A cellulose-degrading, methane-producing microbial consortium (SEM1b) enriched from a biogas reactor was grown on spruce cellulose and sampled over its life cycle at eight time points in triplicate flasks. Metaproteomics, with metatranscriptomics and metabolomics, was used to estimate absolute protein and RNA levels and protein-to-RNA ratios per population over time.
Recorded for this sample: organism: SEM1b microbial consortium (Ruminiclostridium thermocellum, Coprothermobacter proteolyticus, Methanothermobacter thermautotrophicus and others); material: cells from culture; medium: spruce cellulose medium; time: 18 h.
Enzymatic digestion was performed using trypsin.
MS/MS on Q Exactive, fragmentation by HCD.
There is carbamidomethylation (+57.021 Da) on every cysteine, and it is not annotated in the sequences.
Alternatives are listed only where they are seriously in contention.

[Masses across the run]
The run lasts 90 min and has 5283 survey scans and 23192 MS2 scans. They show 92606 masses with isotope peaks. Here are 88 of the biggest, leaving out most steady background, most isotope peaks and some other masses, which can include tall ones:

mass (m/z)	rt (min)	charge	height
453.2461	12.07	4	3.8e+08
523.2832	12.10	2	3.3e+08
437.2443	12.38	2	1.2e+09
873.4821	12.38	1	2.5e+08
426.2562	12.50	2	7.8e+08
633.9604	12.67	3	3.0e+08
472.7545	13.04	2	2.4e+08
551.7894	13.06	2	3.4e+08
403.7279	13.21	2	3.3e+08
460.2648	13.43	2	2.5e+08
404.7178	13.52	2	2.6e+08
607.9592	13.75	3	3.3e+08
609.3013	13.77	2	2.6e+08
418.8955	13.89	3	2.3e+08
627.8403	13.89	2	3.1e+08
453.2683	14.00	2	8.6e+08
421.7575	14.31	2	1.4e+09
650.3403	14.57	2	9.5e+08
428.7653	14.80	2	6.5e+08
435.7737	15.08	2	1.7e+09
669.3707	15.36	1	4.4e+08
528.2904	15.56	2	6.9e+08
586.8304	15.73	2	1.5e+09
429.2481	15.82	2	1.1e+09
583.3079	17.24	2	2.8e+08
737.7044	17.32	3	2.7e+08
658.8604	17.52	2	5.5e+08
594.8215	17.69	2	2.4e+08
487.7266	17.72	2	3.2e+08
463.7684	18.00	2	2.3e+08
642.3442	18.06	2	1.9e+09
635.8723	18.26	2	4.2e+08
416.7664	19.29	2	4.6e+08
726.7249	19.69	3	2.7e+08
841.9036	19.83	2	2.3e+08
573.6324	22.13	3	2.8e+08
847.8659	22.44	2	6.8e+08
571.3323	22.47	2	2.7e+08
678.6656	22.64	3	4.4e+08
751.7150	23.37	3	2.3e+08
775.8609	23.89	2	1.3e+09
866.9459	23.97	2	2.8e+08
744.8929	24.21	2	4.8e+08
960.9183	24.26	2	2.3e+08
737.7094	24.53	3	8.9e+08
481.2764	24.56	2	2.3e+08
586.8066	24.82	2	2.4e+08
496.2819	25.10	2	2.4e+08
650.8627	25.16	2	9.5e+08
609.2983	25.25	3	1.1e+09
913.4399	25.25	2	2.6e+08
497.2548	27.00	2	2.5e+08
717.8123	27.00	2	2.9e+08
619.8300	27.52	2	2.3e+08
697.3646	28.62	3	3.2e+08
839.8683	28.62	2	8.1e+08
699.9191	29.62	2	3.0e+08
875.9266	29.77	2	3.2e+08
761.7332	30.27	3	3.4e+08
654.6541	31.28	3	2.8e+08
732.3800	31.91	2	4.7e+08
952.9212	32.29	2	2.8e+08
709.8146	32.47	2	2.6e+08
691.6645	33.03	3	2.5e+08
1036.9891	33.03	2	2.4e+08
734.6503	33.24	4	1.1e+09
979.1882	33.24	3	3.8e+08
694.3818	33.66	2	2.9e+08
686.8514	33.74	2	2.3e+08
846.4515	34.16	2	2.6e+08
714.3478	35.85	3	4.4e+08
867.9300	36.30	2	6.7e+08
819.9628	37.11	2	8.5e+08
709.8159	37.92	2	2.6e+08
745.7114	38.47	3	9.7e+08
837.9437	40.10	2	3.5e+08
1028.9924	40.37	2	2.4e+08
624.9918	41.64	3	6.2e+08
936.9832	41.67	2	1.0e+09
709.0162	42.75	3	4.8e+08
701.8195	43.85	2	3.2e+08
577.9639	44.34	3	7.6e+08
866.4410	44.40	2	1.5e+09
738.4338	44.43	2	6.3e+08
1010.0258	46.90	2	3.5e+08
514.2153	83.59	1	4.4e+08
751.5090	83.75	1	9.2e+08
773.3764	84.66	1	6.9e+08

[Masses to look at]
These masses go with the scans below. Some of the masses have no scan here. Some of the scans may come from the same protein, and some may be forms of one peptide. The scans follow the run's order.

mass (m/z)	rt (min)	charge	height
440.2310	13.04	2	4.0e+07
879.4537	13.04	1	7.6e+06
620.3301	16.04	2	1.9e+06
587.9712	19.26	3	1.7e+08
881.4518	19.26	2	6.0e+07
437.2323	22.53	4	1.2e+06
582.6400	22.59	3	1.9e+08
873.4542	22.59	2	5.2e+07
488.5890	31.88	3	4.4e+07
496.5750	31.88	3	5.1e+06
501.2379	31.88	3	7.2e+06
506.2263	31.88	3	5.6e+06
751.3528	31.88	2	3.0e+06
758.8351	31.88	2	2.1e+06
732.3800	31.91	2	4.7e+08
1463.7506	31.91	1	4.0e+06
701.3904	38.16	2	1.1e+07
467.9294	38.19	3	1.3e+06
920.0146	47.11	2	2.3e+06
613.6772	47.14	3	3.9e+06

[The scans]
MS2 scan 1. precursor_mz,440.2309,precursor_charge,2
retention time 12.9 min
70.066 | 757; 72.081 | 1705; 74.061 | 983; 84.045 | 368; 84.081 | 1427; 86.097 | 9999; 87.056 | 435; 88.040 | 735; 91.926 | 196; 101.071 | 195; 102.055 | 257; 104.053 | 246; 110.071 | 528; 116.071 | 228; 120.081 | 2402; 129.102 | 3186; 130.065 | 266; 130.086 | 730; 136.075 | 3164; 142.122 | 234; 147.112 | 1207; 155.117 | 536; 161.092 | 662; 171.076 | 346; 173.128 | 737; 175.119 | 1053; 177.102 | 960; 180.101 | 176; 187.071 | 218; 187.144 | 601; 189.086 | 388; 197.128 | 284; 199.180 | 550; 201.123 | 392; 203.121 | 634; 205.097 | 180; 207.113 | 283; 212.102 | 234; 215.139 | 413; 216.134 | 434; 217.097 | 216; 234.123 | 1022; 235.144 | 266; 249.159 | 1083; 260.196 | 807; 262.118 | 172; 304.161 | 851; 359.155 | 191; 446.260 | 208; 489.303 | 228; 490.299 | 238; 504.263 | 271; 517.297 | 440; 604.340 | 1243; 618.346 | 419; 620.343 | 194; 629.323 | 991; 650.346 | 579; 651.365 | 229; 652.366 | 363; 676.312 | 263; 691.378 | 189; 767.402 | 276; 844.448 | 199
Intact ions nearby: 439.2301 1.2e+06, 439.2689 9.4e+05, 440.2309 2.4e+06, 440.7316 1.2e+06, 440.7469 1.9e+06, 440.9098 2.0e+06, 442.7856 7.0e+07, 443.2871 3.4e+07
Fragment ions: 147.11 y1+ +K; 260.20 y2+ +L; 489.30 y5+ +GTA; 620.34 y6+ +M; 691.38 y7+ +A; 189.09 b2+ +TS; 129.10 y1-H2O+; 130.09 y1-NH3+; 171.08 b2-H2O+; 74.06 a1+; 161.09 a2+; 84.08 imm K-NH3; 86.10 imm L/I; 104.05 imm M
Proposed sequence: TSAMGTALK [high]
From: Fe-S oxidoreductase (COPRO5265_1239, B5Y9U8, Coprothermobacter proteolyticus)

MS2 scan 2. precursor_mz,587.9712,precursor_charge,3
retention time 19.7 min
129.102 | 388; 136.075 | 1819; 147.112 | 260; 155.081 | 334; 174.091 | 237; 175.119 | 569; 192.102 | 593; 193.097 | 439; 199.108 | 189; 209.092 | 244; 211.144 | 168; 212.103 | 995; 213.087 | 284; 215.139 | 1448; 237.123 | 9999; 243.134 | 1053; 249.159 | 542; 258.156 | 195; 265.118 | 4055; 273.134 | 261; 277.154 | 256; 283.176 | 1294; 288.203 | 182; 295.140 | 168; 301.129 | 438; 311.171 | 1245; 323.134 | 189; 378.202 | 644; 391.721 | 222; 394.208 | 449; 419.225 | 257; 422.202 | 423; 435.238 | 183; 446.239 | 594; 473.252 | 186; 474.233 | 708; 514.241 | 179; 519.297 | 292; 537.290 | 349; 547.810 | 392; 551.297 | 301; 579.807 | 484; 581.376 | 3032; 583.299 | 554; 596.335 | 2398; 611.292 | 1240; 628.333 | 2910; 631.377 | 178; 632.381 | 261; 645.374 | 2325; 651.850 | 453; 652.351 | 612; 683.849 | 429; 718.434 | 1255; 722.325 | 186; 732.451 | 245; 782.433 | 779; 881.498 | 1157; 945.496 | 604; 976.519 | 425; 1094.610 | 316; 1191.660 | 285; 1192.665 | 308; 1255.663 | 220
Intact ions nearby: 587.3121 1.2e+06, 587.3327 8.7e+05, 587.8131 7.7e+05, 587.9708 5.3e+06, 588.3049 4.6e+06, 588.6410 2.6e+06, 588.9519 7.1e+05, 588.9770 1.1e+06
Fragment ions: 175.12 y1+ +R; 435.24 y3+ +IM[Oxidation]; 645.37 y5+ +PL; 782.43 y6+ +H; 391.72 y6++; 945.50 y7+ +Y; 473.25 y7++; 551.30 y9++ +GV; 579.81 y10++ +G; 1255.66 y11+ +P; 628.33 y11++; 265.12 b2+ +TY; 378.20 b3+ +L; 258.16 y2-CH4SO+; 581.38 y5-CH4SO+; 718.43 y6-CH4SO+; 881.50 y7-CH4SO+; 519.30 y9-CH4SO++; 1094.61 y10-CH4SO+; 547.81 y10-CH4SO++; 1191.66 y11-CH4SO+; 596.34 y11-CH4SO++; 683.85 y12-H2O++; 237.12 a2+; 155.08 PG internal; 211.14 PL internal; 212.10 PGG internal; 215.14 LE-CO internal; 243.13 LE internal; 249.16 YL-CO internal; 273.13 YH-CO internal; 277.15 YL internal; 301.13 YH internal; 311.17 PGGV internal; 474.23 PGGVY internal; 611.29 PGGVYH internal; 136.08 imm Y; 1192.67 y11-CH4SO+ isotope
Proposed sequence: TYLEPGGVYHPLIM[Oxidation]R [very high]
From: Fe-S oxidoreductase (COPRO5265_1239, B5Y9U8, Coprothermobacter proteolyticus)

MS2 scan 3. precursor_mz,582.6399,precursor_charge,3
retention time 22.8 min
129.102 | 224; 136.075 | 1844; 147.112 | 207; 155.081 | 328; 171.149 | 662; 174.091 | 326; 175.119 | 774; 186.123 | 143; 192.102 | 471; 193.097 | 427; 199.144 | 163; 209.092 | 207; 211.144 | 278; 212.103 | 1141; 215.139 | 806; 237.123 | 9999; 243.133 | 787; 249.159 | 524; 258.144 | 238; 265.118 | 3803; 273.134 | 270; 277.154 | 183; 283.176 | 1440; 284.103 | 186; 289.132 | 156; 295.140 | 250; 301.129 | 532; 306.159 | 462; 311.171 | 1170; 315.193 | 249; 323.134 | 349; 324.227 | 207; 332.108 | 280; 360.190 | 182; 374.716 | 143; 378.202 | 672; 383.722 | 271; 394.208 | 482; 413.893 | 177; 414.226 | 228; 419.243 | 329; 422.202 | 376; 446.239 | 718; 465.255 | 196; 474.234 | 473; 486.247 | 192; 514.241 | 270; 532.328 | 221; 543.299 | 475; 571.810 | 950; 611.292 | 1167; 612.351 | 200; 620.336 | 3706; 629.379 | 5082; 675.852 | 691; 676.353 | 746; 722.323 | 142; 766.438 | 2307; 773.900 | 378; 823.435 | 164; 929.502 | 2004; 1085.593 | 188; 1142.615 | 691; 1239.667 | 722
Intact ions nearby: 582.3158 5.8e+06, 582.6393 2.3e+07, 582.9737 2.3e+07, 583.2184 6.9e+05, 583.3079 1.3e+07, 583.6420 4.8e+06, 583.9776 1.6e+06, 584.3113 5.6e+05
Relative to scan 2, this peptide measures about 15.99 Da lighter. The peaks in common include scan 2's b2+, b3+ and y1+. Shifted by that mass, divided by the ion's charge: that scan's y3+ to 419.24, y5+ to 629.38, y6+ to 766.44, y6++ to 383.72, y7+ to 929.50.
Fragment ions: 175.12 y1+ +R; 306.16 y2+ +M; 419.24 y3+ +I; 532.33 y4+ +L; 629.38 y5+ +P; 315.19 y5++; 766.44 y6+ +H; 383.72 y6++; 929.50 y7+ +Y; 465.26 y7++; 1085.59 y9+ +GV; 543.30 y9++; 1142.62 y10+ +G; 571.81 y10++; 1239.67 y11+ +P; 620.34 y11++; 265.12 b2+ +TY; 378.20 b3+ +L; 289.13 y2-NH3+; 612.35 y5-NH3+; 675.85 y12-H2O++; 360.19 b3-H2O+; 237.12 a2+; 155.08 PG internal; 211.14 PL internal; 212.10 PGG internal; 215.14 LE-CO internal; 243.13 LE internal; 249.16 YL-CO internal; 273.13 YH-CO internal; 277.15 YL internal; 301.13 YH internal; 311.17 PGGV internal; 324.23 PLI internal; 474.23 PGGVY internal; 611.29 PGGVYH internal; 136.08 imm Y; 676.35 y12-H2O++ isotope
Proposed sequence: TYLEPGGVYHPLIMR [very high]
From: Fe-S oxidoreductase (COPRO5265_1239, B5Y9U8, Coprothermobacter proteolyticus)

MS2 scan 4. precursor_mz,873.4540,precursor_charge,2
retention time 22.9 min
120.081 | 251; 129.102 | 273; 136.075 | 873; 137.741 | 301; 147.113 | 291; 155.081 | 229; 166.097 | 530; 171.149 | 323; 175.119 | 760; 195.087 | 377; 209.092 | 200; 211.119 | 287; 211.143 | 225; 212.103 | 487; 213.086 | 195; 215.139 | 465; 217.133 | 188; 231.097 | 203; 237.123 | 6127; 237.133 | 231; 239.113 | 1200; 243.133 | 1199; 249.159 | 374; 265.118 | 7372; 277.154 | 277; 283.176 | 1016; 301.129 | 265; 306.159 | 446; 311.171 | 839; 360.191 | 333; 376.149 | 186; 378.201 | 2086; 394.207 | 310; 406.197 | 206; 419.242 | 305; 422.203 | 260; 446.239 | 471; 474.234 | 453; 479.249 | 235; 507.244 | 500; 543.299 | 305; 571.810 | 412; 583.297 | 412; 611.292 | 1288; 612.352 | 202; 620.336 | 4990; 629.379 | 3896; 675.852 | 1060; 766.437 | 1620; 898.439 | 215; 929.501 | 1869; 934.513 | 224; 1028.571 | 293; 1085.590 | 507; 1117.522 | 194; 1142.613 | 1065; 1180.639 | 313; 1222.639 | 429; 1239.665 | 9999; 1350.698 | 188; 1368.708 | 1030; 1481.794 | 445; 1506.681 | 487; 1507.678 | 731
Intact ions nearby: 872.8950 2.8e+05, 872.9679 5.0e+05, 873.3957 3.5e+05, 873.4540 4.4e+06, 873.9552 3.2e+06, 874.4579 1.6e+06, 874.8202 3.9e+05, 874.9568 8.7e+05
Same neutral mass as scan 3, in a different charge state and at about the same time. The peaks in common include that scan's y6+, y7+, y9+, y9++, y10+, y10++, y11+ and y11++.
Fragment ions: 175.12 y1+ +R; 306.16 y2+ +M; 419.24 y3+ +I; 629.38 y5+ +PL; 766.44 y6+ +H; 929.50 y7+ +Y; 1028.57 y8+ +V; 1085.59 y9+ +G; 543.30 y9++; 1142.61 y10+ +G; 571.81 y10++; 1239.67 y11+ +P; 620.34 y11++; 1368.71 y12+ +E; 1481.79 y13+ +L; 265.12 b2+ +TY; 378.20 b3+ +L; 507.24 b4+ +E; 1117.52 b10+; 612.35 y5-NH3+; 1222.64 y11-NH3+; 1350.70 y12-H2O+; 675.85 y12-H2O++; 360.19 b3-H2O+; 237.12 a2+; 479.25 a4+; 155.08 PG internal; 211.14 PL internal; 212.10 PGG internal; 215.14 LE-CO internal; 243.13 LE internal; 249.16 YL-CO internal; 277.15 YL internal; 301.13 YH internal; 311.17 PGGV internal; 406.20 YLE internal; 474.23 PGGVY internal; 611.29 PGGVYH internal; 136.08 imm Y
Proposed sequence: TYLEPGGVYHPLIMR [very high]
From: Fe-S oxidoreductase (COPRO5265_1239, B5Y9U8, Coprothermobacter proteolyticus)

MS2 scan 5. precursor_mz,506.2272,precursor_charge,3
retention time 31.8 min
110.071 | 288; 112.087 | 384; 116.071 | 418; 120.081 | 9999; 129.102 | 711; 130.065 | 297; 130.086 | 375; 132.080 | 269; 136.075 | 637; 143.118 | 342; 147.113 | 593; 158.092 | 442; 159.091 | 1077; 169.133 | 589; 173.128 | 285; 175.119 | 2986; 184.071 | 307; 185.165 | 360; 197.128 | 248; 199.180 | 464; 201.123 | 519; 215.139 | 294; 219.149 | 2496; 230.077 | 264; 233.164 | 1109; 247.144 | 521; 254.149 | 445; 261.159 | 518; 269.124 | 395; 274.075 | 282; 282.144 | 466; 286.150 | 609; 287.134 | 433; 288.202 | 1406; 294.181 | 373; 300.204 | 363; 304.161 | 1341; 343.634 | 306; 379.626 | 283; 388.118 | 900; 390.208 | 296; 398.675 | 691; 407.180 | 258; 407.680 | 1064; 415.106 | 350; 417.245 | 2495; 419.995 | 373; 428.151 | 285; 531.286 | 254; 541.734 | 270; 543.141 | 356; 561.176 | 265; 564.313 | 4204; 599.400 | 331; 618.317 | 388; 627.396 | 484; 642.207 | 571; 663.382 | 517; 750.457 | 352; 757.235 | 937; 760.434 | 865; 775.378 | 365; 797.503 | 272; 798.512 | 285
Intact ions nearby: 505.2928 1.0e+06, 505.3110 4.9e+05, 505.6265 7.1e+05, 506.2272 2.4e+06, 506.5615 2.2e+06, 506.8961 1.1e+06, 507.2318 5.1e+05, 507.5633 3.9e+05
Fragment ions: 175.12 y1+ +R; 304.16 y2+ +E; 417.25 y3+ +L; 564.31 y4+ +F; 663.38 y5+ +V; 760.43 y6+ +P; 247.14 b2+ +VF; 543.14 b4+ +NE[Cation:Fe]; 642.21 b5+ +V; 757.24 b6+ +D; 158.09 y1-NH3+; 286.15 y2-H2O+; 287.13 y2-NH3+; 219.15 a2+; 169.13 PV-CO internal; 197.13 PV internal; 233.16 FL-CO internal; 261.16 FL internal; 112.09 imm R-NH3; 120.08 imm F
Proposed sequence: VFNEVDPVFLER, carrying an iron(III) ion in place of three protons (+52.911 Da) at an undetermined site [high]
From: Fe-S oxidoreductase (COPRO5265_1239, B5Y9U8, Coprothermobacter proteolyticus)

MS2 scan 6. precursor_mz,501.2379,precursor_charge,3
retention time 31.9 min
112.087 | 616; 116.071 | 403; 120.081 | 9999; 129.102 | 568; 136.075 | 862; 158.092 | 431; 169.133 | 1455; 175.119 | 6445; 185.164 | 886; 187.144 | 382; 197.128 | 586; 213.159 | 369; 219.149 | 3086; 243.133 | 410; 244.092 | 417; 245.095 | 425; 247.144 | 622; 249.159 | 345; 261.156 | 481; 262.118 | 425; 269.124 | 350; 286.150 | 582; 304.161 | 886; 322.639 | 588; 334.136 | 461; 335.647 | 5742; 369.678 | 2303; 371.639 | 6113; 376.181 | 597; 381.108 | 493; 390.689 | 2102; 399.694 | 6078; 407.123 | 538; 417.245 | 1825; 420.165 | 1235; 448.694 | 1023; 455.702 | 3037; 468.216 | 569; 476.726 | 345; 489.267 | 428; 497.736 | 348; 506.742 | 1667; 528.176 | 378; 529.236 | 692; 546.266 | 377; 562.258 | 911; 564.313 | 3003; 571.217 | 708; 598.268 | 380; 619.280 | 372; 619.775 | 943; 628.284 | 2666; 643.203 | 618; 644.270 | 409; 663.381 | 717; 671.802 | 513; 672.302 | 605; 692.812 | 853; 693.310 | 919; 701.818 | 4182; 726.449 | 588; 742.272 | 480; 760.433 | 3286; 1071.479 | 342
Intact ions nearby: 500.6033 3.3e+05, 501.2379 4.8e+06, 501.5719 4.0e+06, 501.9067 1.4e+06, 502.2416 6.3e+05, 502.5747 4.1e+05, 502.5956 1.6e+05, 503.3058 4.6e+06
Against scan 5, the neutral mass is about 14.97 Da lighter. Recurring here: scan 5's b2+, y1+, y2+, y3+, y4+, y5+ and y6+. Shifted by that mass: scan 5's b6+ to 742.27.
Fragment ions: 175.12 y1+ +R; 304.16 y2+ +E; 417.25 y3+ +L; 564.31 y4+ +F; 663.38 y5+ +V; 760.43 y6+ +P; 506.74 y8++ +VD[Cation:Ca]; 628.28 y10++ +NE; 701.82 y11++ +F; 468.22 y11+++; 247.14 b2+ +VF; 742.27 b6+; 158.09 y1-NH3+; 286.15 y2-H2O+; 448.69 y7-NH3++; 497.74 y8-H2O++; 562.26 y9-H2O++; 619.28 y10-H2O++; 619.78 y10-NH3++; 692.81 y11-H2O++; 693.31 y11-NH3++; 219.15 a2+; 169.13 PV-CO internal; 197.13 PV internal; 243.13 LE internal; 244.09 NE internal; 262.12 FN internal; 489.27 VFLE internal; 112.09 imm R-NH3; 120.08 imm F
Proposed sequence: VFNEVDPVFLER with a calcium ion in place of two protons (+37.947 Da) (unlocalised) [high]
From: Fe-S oxidoreductase (COPRO5265_1239, B5Y9U8, Coprothermobacter proteolyticus)

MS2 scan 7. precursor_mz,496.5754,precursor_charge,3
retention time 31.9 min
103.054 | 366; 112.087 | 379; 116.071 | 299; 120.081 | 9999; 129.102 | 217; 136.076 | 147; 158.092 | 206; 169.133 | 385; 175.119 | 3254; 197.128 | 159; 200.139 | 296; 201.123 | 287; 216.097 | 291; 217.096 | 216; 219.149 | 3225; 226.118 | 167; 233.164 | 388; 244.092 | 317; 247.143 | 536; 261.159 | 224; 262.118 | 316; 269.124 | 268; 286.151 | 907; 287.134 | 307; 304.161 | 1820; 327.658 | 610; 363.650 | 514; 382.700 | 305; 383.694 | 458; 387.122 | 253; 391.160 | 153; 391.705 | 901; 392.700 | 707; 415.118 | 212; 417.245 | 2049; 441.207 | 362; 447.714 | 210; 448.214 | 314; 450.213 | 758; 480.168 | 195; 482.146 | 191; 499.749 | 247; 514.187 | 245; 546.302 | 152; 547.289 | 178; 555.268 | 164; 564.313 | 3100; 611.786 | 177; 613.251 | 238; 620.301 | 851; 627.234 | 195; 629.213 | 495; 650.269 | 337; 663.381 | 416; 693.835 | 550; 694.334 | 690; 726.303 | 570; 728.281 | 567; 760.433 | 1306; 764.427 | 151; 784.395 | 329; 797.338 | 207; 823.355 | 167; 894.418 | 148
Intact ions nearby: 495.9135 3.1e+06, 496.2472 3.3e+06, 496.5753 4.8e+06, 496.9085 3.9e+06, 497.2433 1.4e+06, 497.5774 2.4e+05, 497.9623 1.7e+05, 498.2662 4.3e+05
Against scan 6, the neutral mass is about 13.99 Da lighter. The peaks in common include scan 6's b2+, y1+, y2+, y3+, y4+, y5+ and y6+. Shifted by that mass, divided by the ion's charge: scan 6's b6+ to 728.28, y8++ to 499.75.
Fragment ions: 175.12 y1+ +R; 304.16 y2+ +E; 417.25 y3+ +L; 564.31 y4+ +F; 663.38 y5+ +V; 760.43 y6+ +P; 450.21 y7++ +D[Cation:Al]; 499.75 y8++ +V; 247.14 b2+ +VF; 728.28 b6+; 158.09 y1-NH3+; 286.15 y2-H2O+; 287.13 y2-NH3+; 546.30 y4-H2O+; 547.29 y4-NH3+; 441.21 y7-H2O++; 555.27 y9-H2O++; 219.15 a2+; 169.13 PV-CO internal; 197.13 PV internal; 216.10 NE-CO internal; 233.16 FL-CO internal; 244.09 NE internal; 261.16 FL internal; 262.12 FN internal; 391.16 FNE internal; 482.15 NEVD[Cation:Al] internal; 112.09 imm R-NH3; 120.08 imm F
Proposed sequence: VFNEVDPVFLER and an aluminium ion in place of three protons (+23.958 Da), position not fixed by the fragments [high]
From: Fe-S oxidoreductase (COPRO5265_1239, B5Y9U8, Coprothermobacter proteolyticus)

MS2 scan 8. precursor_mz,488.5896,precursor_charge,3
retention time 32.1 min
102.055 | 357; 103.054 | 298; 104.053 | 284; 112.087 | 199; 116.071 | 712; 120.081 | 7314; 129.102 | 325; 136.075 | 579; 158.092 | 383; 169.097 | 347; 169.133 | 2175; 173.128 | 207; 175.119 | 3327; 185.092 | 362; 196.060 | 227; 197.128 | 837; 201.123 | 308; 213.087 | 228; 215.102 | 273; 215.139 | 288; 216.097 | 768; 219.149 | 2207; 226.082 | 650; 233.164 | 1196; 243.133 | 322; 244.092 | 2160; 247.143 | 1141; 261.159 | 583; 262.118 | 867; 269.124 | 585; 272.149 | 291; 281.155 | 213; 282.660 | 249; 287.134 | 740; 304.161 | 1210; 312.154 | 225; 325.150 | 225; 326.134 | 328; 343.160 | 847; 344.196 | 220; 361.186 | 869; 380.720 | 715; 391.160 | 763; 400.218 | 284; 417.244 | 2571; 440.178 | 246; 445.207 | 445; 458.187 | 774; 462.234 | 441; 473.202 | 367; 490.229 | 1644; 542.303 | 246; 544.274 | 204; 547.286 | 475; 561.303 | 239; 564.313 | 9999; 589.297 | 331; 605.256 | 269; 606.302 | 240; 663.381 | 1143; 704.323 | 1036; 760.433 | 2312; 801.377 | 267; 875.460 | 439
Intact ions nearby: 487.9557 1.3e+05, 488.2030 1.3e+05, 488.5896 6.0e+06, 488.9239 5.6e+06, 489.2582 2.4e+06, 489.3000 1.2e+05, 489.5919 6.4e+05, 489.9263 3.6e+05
Relative to scan 7, this peptide measures about 23.96 Da lighter. Shared peaks include scan 7's b2+, y1+, y2+, y3+, y4+, y5+ and y6+. Moved by the same mass: that scan's b6+ to 704.32.
Fragment ions: 175.12 y1+ +R; 304.16 y2+ +E; 417.24 y3+ +L; 564.31 y4+ +F; 282.66 y4++; 663.38 y5+ +V; 760.43 y6+ +P; 380.72 y6++; 875.46 y7+ +D; 247.14 b2+ +VF; 361.19 b3+ +N; 490.23 b4+ +E; 589.30 b5+ +V; 704.32 b6+ +D; 801.38 b7+ +P; 158.09 y1-NH3+; 287.13 y2-NH3+; 400.22 y3-NH3+; 547.29 y4-NH3+; 473.20 b4-NH3+; 219.15 a2+; 462.23 a4+; 561.30 a5+; 169.13 PV-CO internal; 185.09 DP-CO internal; 197.13 PV internal; 213.09 DP internal; 215.10 VD internal; 215.14 LE-CO internal; 216.10 NE-CO internal; 226.08 NE-H2O internal; 233.16 FL-CO internal; 243.13 LE internal; 244.09 NE internal; 261.16 FL internal; 262.12 FN internal; 312.15 VDP internal; 325.15 NEV-H2O internal; 343.16 NEV internal; 344.20 PVF internal; 391.16 FNE internal; 458.19 NEVD internal; 102.06 imm E; 112.09 imm R-NH3; 120.08 imm F
Proposed sequence: VFNEVDPVFLER [very high]
From: Fe-S oxidoreductase (COPRO5265_1239, B5Y9U8, Coprothermobacter proteolyticus)

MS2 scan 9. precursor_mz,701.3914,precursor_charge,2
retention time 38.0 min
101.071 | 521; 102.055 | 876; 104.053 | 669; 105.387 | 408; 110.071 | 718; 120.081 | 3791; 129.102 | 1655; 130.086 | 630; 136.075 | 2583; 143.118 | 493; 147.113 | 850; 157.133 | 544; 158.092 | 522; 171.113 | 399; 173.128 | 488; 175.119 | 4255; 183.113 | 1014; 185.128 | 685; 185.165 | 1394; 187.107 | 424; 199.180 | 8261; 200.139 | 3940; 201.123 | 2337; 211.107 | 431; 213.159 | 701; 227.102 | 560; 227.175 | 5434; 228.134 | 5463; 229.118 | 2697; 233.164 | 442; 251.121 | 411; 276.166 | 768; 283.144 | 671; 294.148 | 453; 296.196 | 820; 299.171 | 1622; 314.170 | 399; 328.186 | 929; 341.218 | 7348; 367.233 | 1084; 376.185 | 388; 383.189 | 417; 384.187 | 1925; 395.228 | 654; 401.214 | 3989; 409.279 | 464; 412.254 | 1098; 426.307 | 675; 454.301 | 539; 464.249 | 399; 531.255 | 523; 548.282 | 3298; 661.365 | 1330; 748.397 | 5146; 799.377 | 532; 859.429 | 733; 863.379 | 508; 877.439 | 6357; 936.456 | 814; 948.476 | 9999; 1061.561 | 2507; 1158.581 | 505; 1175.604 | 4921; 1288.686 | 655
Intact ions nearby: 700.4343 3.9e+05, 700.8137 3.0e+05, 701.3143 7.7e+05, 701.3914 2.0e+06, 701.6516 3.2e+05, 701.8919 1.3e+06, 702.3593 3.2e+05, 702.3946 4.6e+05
Fragment ions: 175.12 y1+ +R; 401.21 y3+ +PE; 548.28 y4+ +F; 661.37 y5+ +L; 748.40 y6+ +S; 877.44 y7+ +E; 948.48 y8+ +A; 1061.56 y9+ +L; 1175.60 y10+ +N; 1288.69 y11+ +L; 227.18 b2+ +IL; 341.22 b3+ +N; 454.30 b4+ +L; 158.09 y1-NH3+; 384.19 y3-NH3+; 531.26 y4-NH3+; 859.43 y7-H2O+; 1158.58 y10-NH3+; 199.18 a2+; 426.31 a4+; 157.13 LA-CO internal; 173.13 SL-CO internal; 183.11 SL-H2O internal; 185.13 LA internal; 200.14 LN-CO internal; 201.12 SL internal; 227.10 PE internal; 228.13 LN internal; 299.17 NLA internal; 314.17 LAE internal; 412.25 LNLA internal; 102.06 imm E; 120.08 imm F
Proposed sequence: ILNLAESLFPER [very high]
From: Fe-S oxidoreductase (COPRO5265_1239, B5Y9U8, Coprothermobacter proteolyticus)

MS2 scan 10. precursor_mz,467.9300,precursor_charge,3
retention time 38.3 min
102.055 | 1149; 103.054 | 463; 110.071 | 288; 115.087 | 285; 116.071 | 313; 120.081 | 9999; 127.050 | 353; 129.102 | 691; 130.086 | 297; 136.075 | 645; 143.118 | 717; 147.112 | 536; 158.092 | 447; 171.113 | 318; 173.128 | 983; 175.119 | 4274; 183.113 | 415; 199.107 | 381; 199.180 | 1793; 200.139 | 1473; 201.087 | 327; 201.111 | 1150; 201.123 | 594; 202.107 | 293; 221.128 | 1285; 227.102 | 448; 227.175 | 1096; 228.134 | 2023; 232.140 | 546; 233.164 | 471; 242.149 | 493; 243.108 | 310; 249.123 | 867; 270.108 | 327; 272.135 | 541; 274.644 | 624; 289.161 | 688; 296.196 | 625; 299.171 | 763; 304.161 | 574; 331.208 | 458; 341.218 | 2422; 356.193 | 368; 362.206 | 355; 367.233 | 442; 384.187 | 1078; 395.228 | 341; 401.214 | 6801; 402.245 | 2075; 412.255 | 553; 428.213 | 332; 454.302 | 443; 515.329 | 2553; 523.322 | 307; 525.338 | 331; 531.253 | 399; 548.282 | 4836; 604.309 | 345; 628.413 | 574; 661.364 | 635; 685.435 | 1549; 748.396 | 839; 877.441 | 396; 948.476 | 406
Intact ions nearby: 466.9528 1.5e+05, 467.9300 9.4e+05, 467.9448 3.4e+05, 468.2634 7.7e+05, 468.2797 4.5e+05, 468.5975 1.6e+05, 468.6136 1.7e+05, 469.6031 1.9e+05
The same neutral mass as scan 9, at another charge and at about the same time. The peaks in common include scan 9's b4+, y1+, y3+, y4+, y5+, y6+, y7+ and y8+.
Fragment ions: 175.12 y1+ +R; 304.16 y2+ +E; 401.21 y3+ +P; 201.11 y3++; 548.28 y4+ +F; 274.64 y4++; 661.36 y5+ +L; 748.40 y6+ +S; 877.44 y7+ +E; 948.48 y8+ +A; 227.18 b2+ +IL; 341.22 b3+ +N; 454.30 b4+ +L; 525.34 b5+ +A; 158.09 y1-NH3+; 384.19 y3-NH3+; 531.25 y4-NH3+; 199.18 a2+; 173.13 SL-CO internal; 183.11 SL-H2O internal; 199.11 PE-CO internal; 200.14 LN-CO internal; 201.09 AE internal; 201.12 SL internal; 227.10 PE internal; 228.13 LN internal; 299.17 NLA internal; 412.26 LNLA internal; 428.21 NLAE internal; 102.06 imm E; 120.08 imm F
Proposed sequence: ILNLAESLFPER [very high]
From: Fe-S oxidoreductase (COPRO5265_1239, B5Y9U8, Coprothermobacter proteolyticus)

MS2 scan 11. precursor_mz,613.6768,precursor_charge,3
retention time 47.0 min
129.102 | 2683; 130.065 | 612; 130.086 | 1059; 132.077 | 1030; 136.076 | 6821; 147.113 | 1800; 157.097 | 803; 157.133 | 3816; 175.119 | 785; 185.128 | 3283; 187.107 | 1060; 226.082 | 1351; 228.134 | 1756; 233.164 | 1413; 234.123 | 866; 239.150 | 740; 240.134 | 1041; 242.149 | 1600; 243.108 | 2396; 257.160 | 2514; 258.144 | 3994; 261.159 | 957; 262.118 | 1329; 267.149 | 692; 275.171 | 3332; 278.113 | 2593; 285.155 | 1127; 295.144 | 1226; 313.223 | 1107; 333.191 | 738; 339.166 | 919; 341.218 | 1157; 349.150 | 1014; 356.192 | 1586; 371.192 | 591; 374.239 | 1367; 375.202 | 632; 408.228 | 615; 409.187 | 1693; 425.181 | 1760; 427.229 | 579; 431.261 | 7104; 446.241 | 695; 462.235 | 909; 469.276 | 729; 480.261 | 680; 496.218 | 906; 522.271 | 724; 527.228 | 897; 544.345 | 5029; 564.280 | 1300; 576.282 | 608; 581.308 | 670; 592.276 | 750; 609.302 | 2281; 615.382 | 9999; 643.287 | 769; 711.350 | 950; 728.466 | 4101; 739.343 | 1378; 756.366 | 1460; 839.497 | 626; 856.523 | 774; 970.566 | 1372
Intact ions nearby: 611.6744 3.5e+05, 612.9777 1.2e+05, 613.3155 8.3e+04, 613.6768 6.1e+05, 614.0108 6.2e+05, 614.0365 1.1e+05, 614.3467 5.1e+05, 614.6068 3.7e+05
Fragment ions: 147.11 y1+ +K; 275.17 y2+ +Q; 374.24 y3+ +V; 431.26 y4+ +G; 544.35 y5+ +I; 615.38 y6+ +A; 728.47 y7+ +L; 856.52 y8+ +Q; 970.57 y9+ +N; 185.13 b2+ +LA; 462.24 b4+ +YN; 609.30 b5+ +F; 756.37 b6+ +F; 129.10 y1-H2O+; 130.09 y1-NH3+; 257.16 y2-H2O+; 258.14 y2-NH3+; 839.50 y8-NH3+; 592.28 b5-NH3+; 739.34 b6-NH3+; 157.13 a2+; 581.31 a5+; 157.10 GV internal; 228.13 IN internal; 233.16 FI-CO internal; 234.12 NF-CO internal; 242.15 QL internal; 243.11 NQ internal; 261.16 FI internal; 262.12 NF internal; 267.15 FF-CO internal; 278.11 YN internal; 285.16 GVQ internal; 295.14 FF internal; 341.22 AIGV internal; 349.15 AYN internal; 356.19 INQ internal; 375.20 FIN internal; 408.23 FFI internal; 409.19 NFF internal; 425.18 YNF internal; 427.23 NQLA internal; 469.28 INQL internal; 496.22 AYNF internal; 522.27 NFFI internal; 136.08 imm Y
Proposed sequence: LAYNFFINQLAIGVQK [very high]
From: Fe-S oxidoreductase (COPRO5265_1239, B5Y9U8, Coprothermobacter proteolyticus)

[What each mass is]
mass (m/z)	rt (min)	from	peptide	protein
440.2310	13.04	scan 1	TSAMGTALK	Fe-S oxidoreductase (B5Y9U8)
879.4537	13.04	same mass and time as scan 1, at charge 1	TSAMGTALK	Fe-S oxidoreductase (B5Y9U8)
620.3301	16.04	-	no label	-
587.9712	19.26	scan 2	TYLEPGGVYHPLIM[Oxidation]R	Fe-S oxidoreductase (B5Y9U8)
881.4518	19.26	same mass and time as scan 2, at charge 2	TYLEPGGVYHPLIM[Oxidation]R	Fe-S oxidoreductase (B5Y9U8)
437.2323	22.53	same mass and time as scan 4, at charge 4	TYLEPGGVYHPLIMR	Fe-S oxidoreductase (B5Y9U8)
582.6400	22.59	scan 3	TYLEPGGVYHPLIMR	Fe-S oxidoreductase (B5Y9U8)
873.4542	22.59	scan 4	TYLEPGGVYHPLIMR	Fe-S oxidoreductase (B5Y9U8)
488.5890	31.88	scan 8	VFNEVDPVFLER	Fe-S oxidoreductase (B5Y9U8)
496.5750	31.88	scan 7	VFNEVDPVFLER and an aluminium ion in place of three protons (+23.958 Da), position not fixed by the fragments	Fe-S oxidoreductase (B5Y9U8)
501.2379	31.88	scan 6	VFNEVDPVFLER plus a calcium ion in place of two protons (+37.947 Da), site not determined	Fe-S oxidoreductase (B5Y9U8)
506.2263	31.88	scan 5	VFNEVDPVFLER plus an iron(III) ion in place of three protons (+52.911 Da), site not determined	Fe-S oxidoreductase (B5Y9U8)
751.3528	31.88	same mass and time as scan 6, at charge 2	VFNEVDPVFLER with a calcium ion in place of two protons (+37.947 Da); the site is not settled	Fe-S oxidoreductase (B5Y9U8)
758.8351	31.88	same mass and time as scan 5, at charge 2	VFNEVDPVFLER with an iron(III) ion in place of three protons (+52.911 Da); the site is not settled	Fe-S oxidoreductase (B5Y9U8)
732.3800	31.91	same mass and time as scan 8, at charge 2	VFNEVDPVFLER	Fe-S oxidoreductase (B5Y9U8)
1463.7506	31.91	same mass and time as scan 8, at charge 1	VFNEVDPVFLER	Fe-S oxidoreductase (B5Y9U8)
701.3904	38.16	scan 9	ILNLAESLFPER	Fe-S oxidoreductase (B5Y9U8)
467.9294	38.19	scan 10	ILNLAESLFPER	Fe-S oxidoreductase (B5Y9U8)
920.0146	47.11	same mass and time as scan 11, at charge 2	LAYNFFINQLAIGVQK	Fe-S oxidoreductase (B5Y9U8)
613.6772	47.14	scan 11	LAYNFFINQLAIGVQK	Fe-S oxidoreductase (B5Y9U8)

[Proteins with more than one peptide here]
- Scans 1, 2, 3, 4, 5, 6, 7, 8, 9, 10 and 11: 5 peptides of Fe-S oxidoreductase (COPRO5265_1239, B5Y9U8, Coprothermobacter proteolyticus). These scans cover residues 5-13, 30-41 and 51-93 of its 477 residues.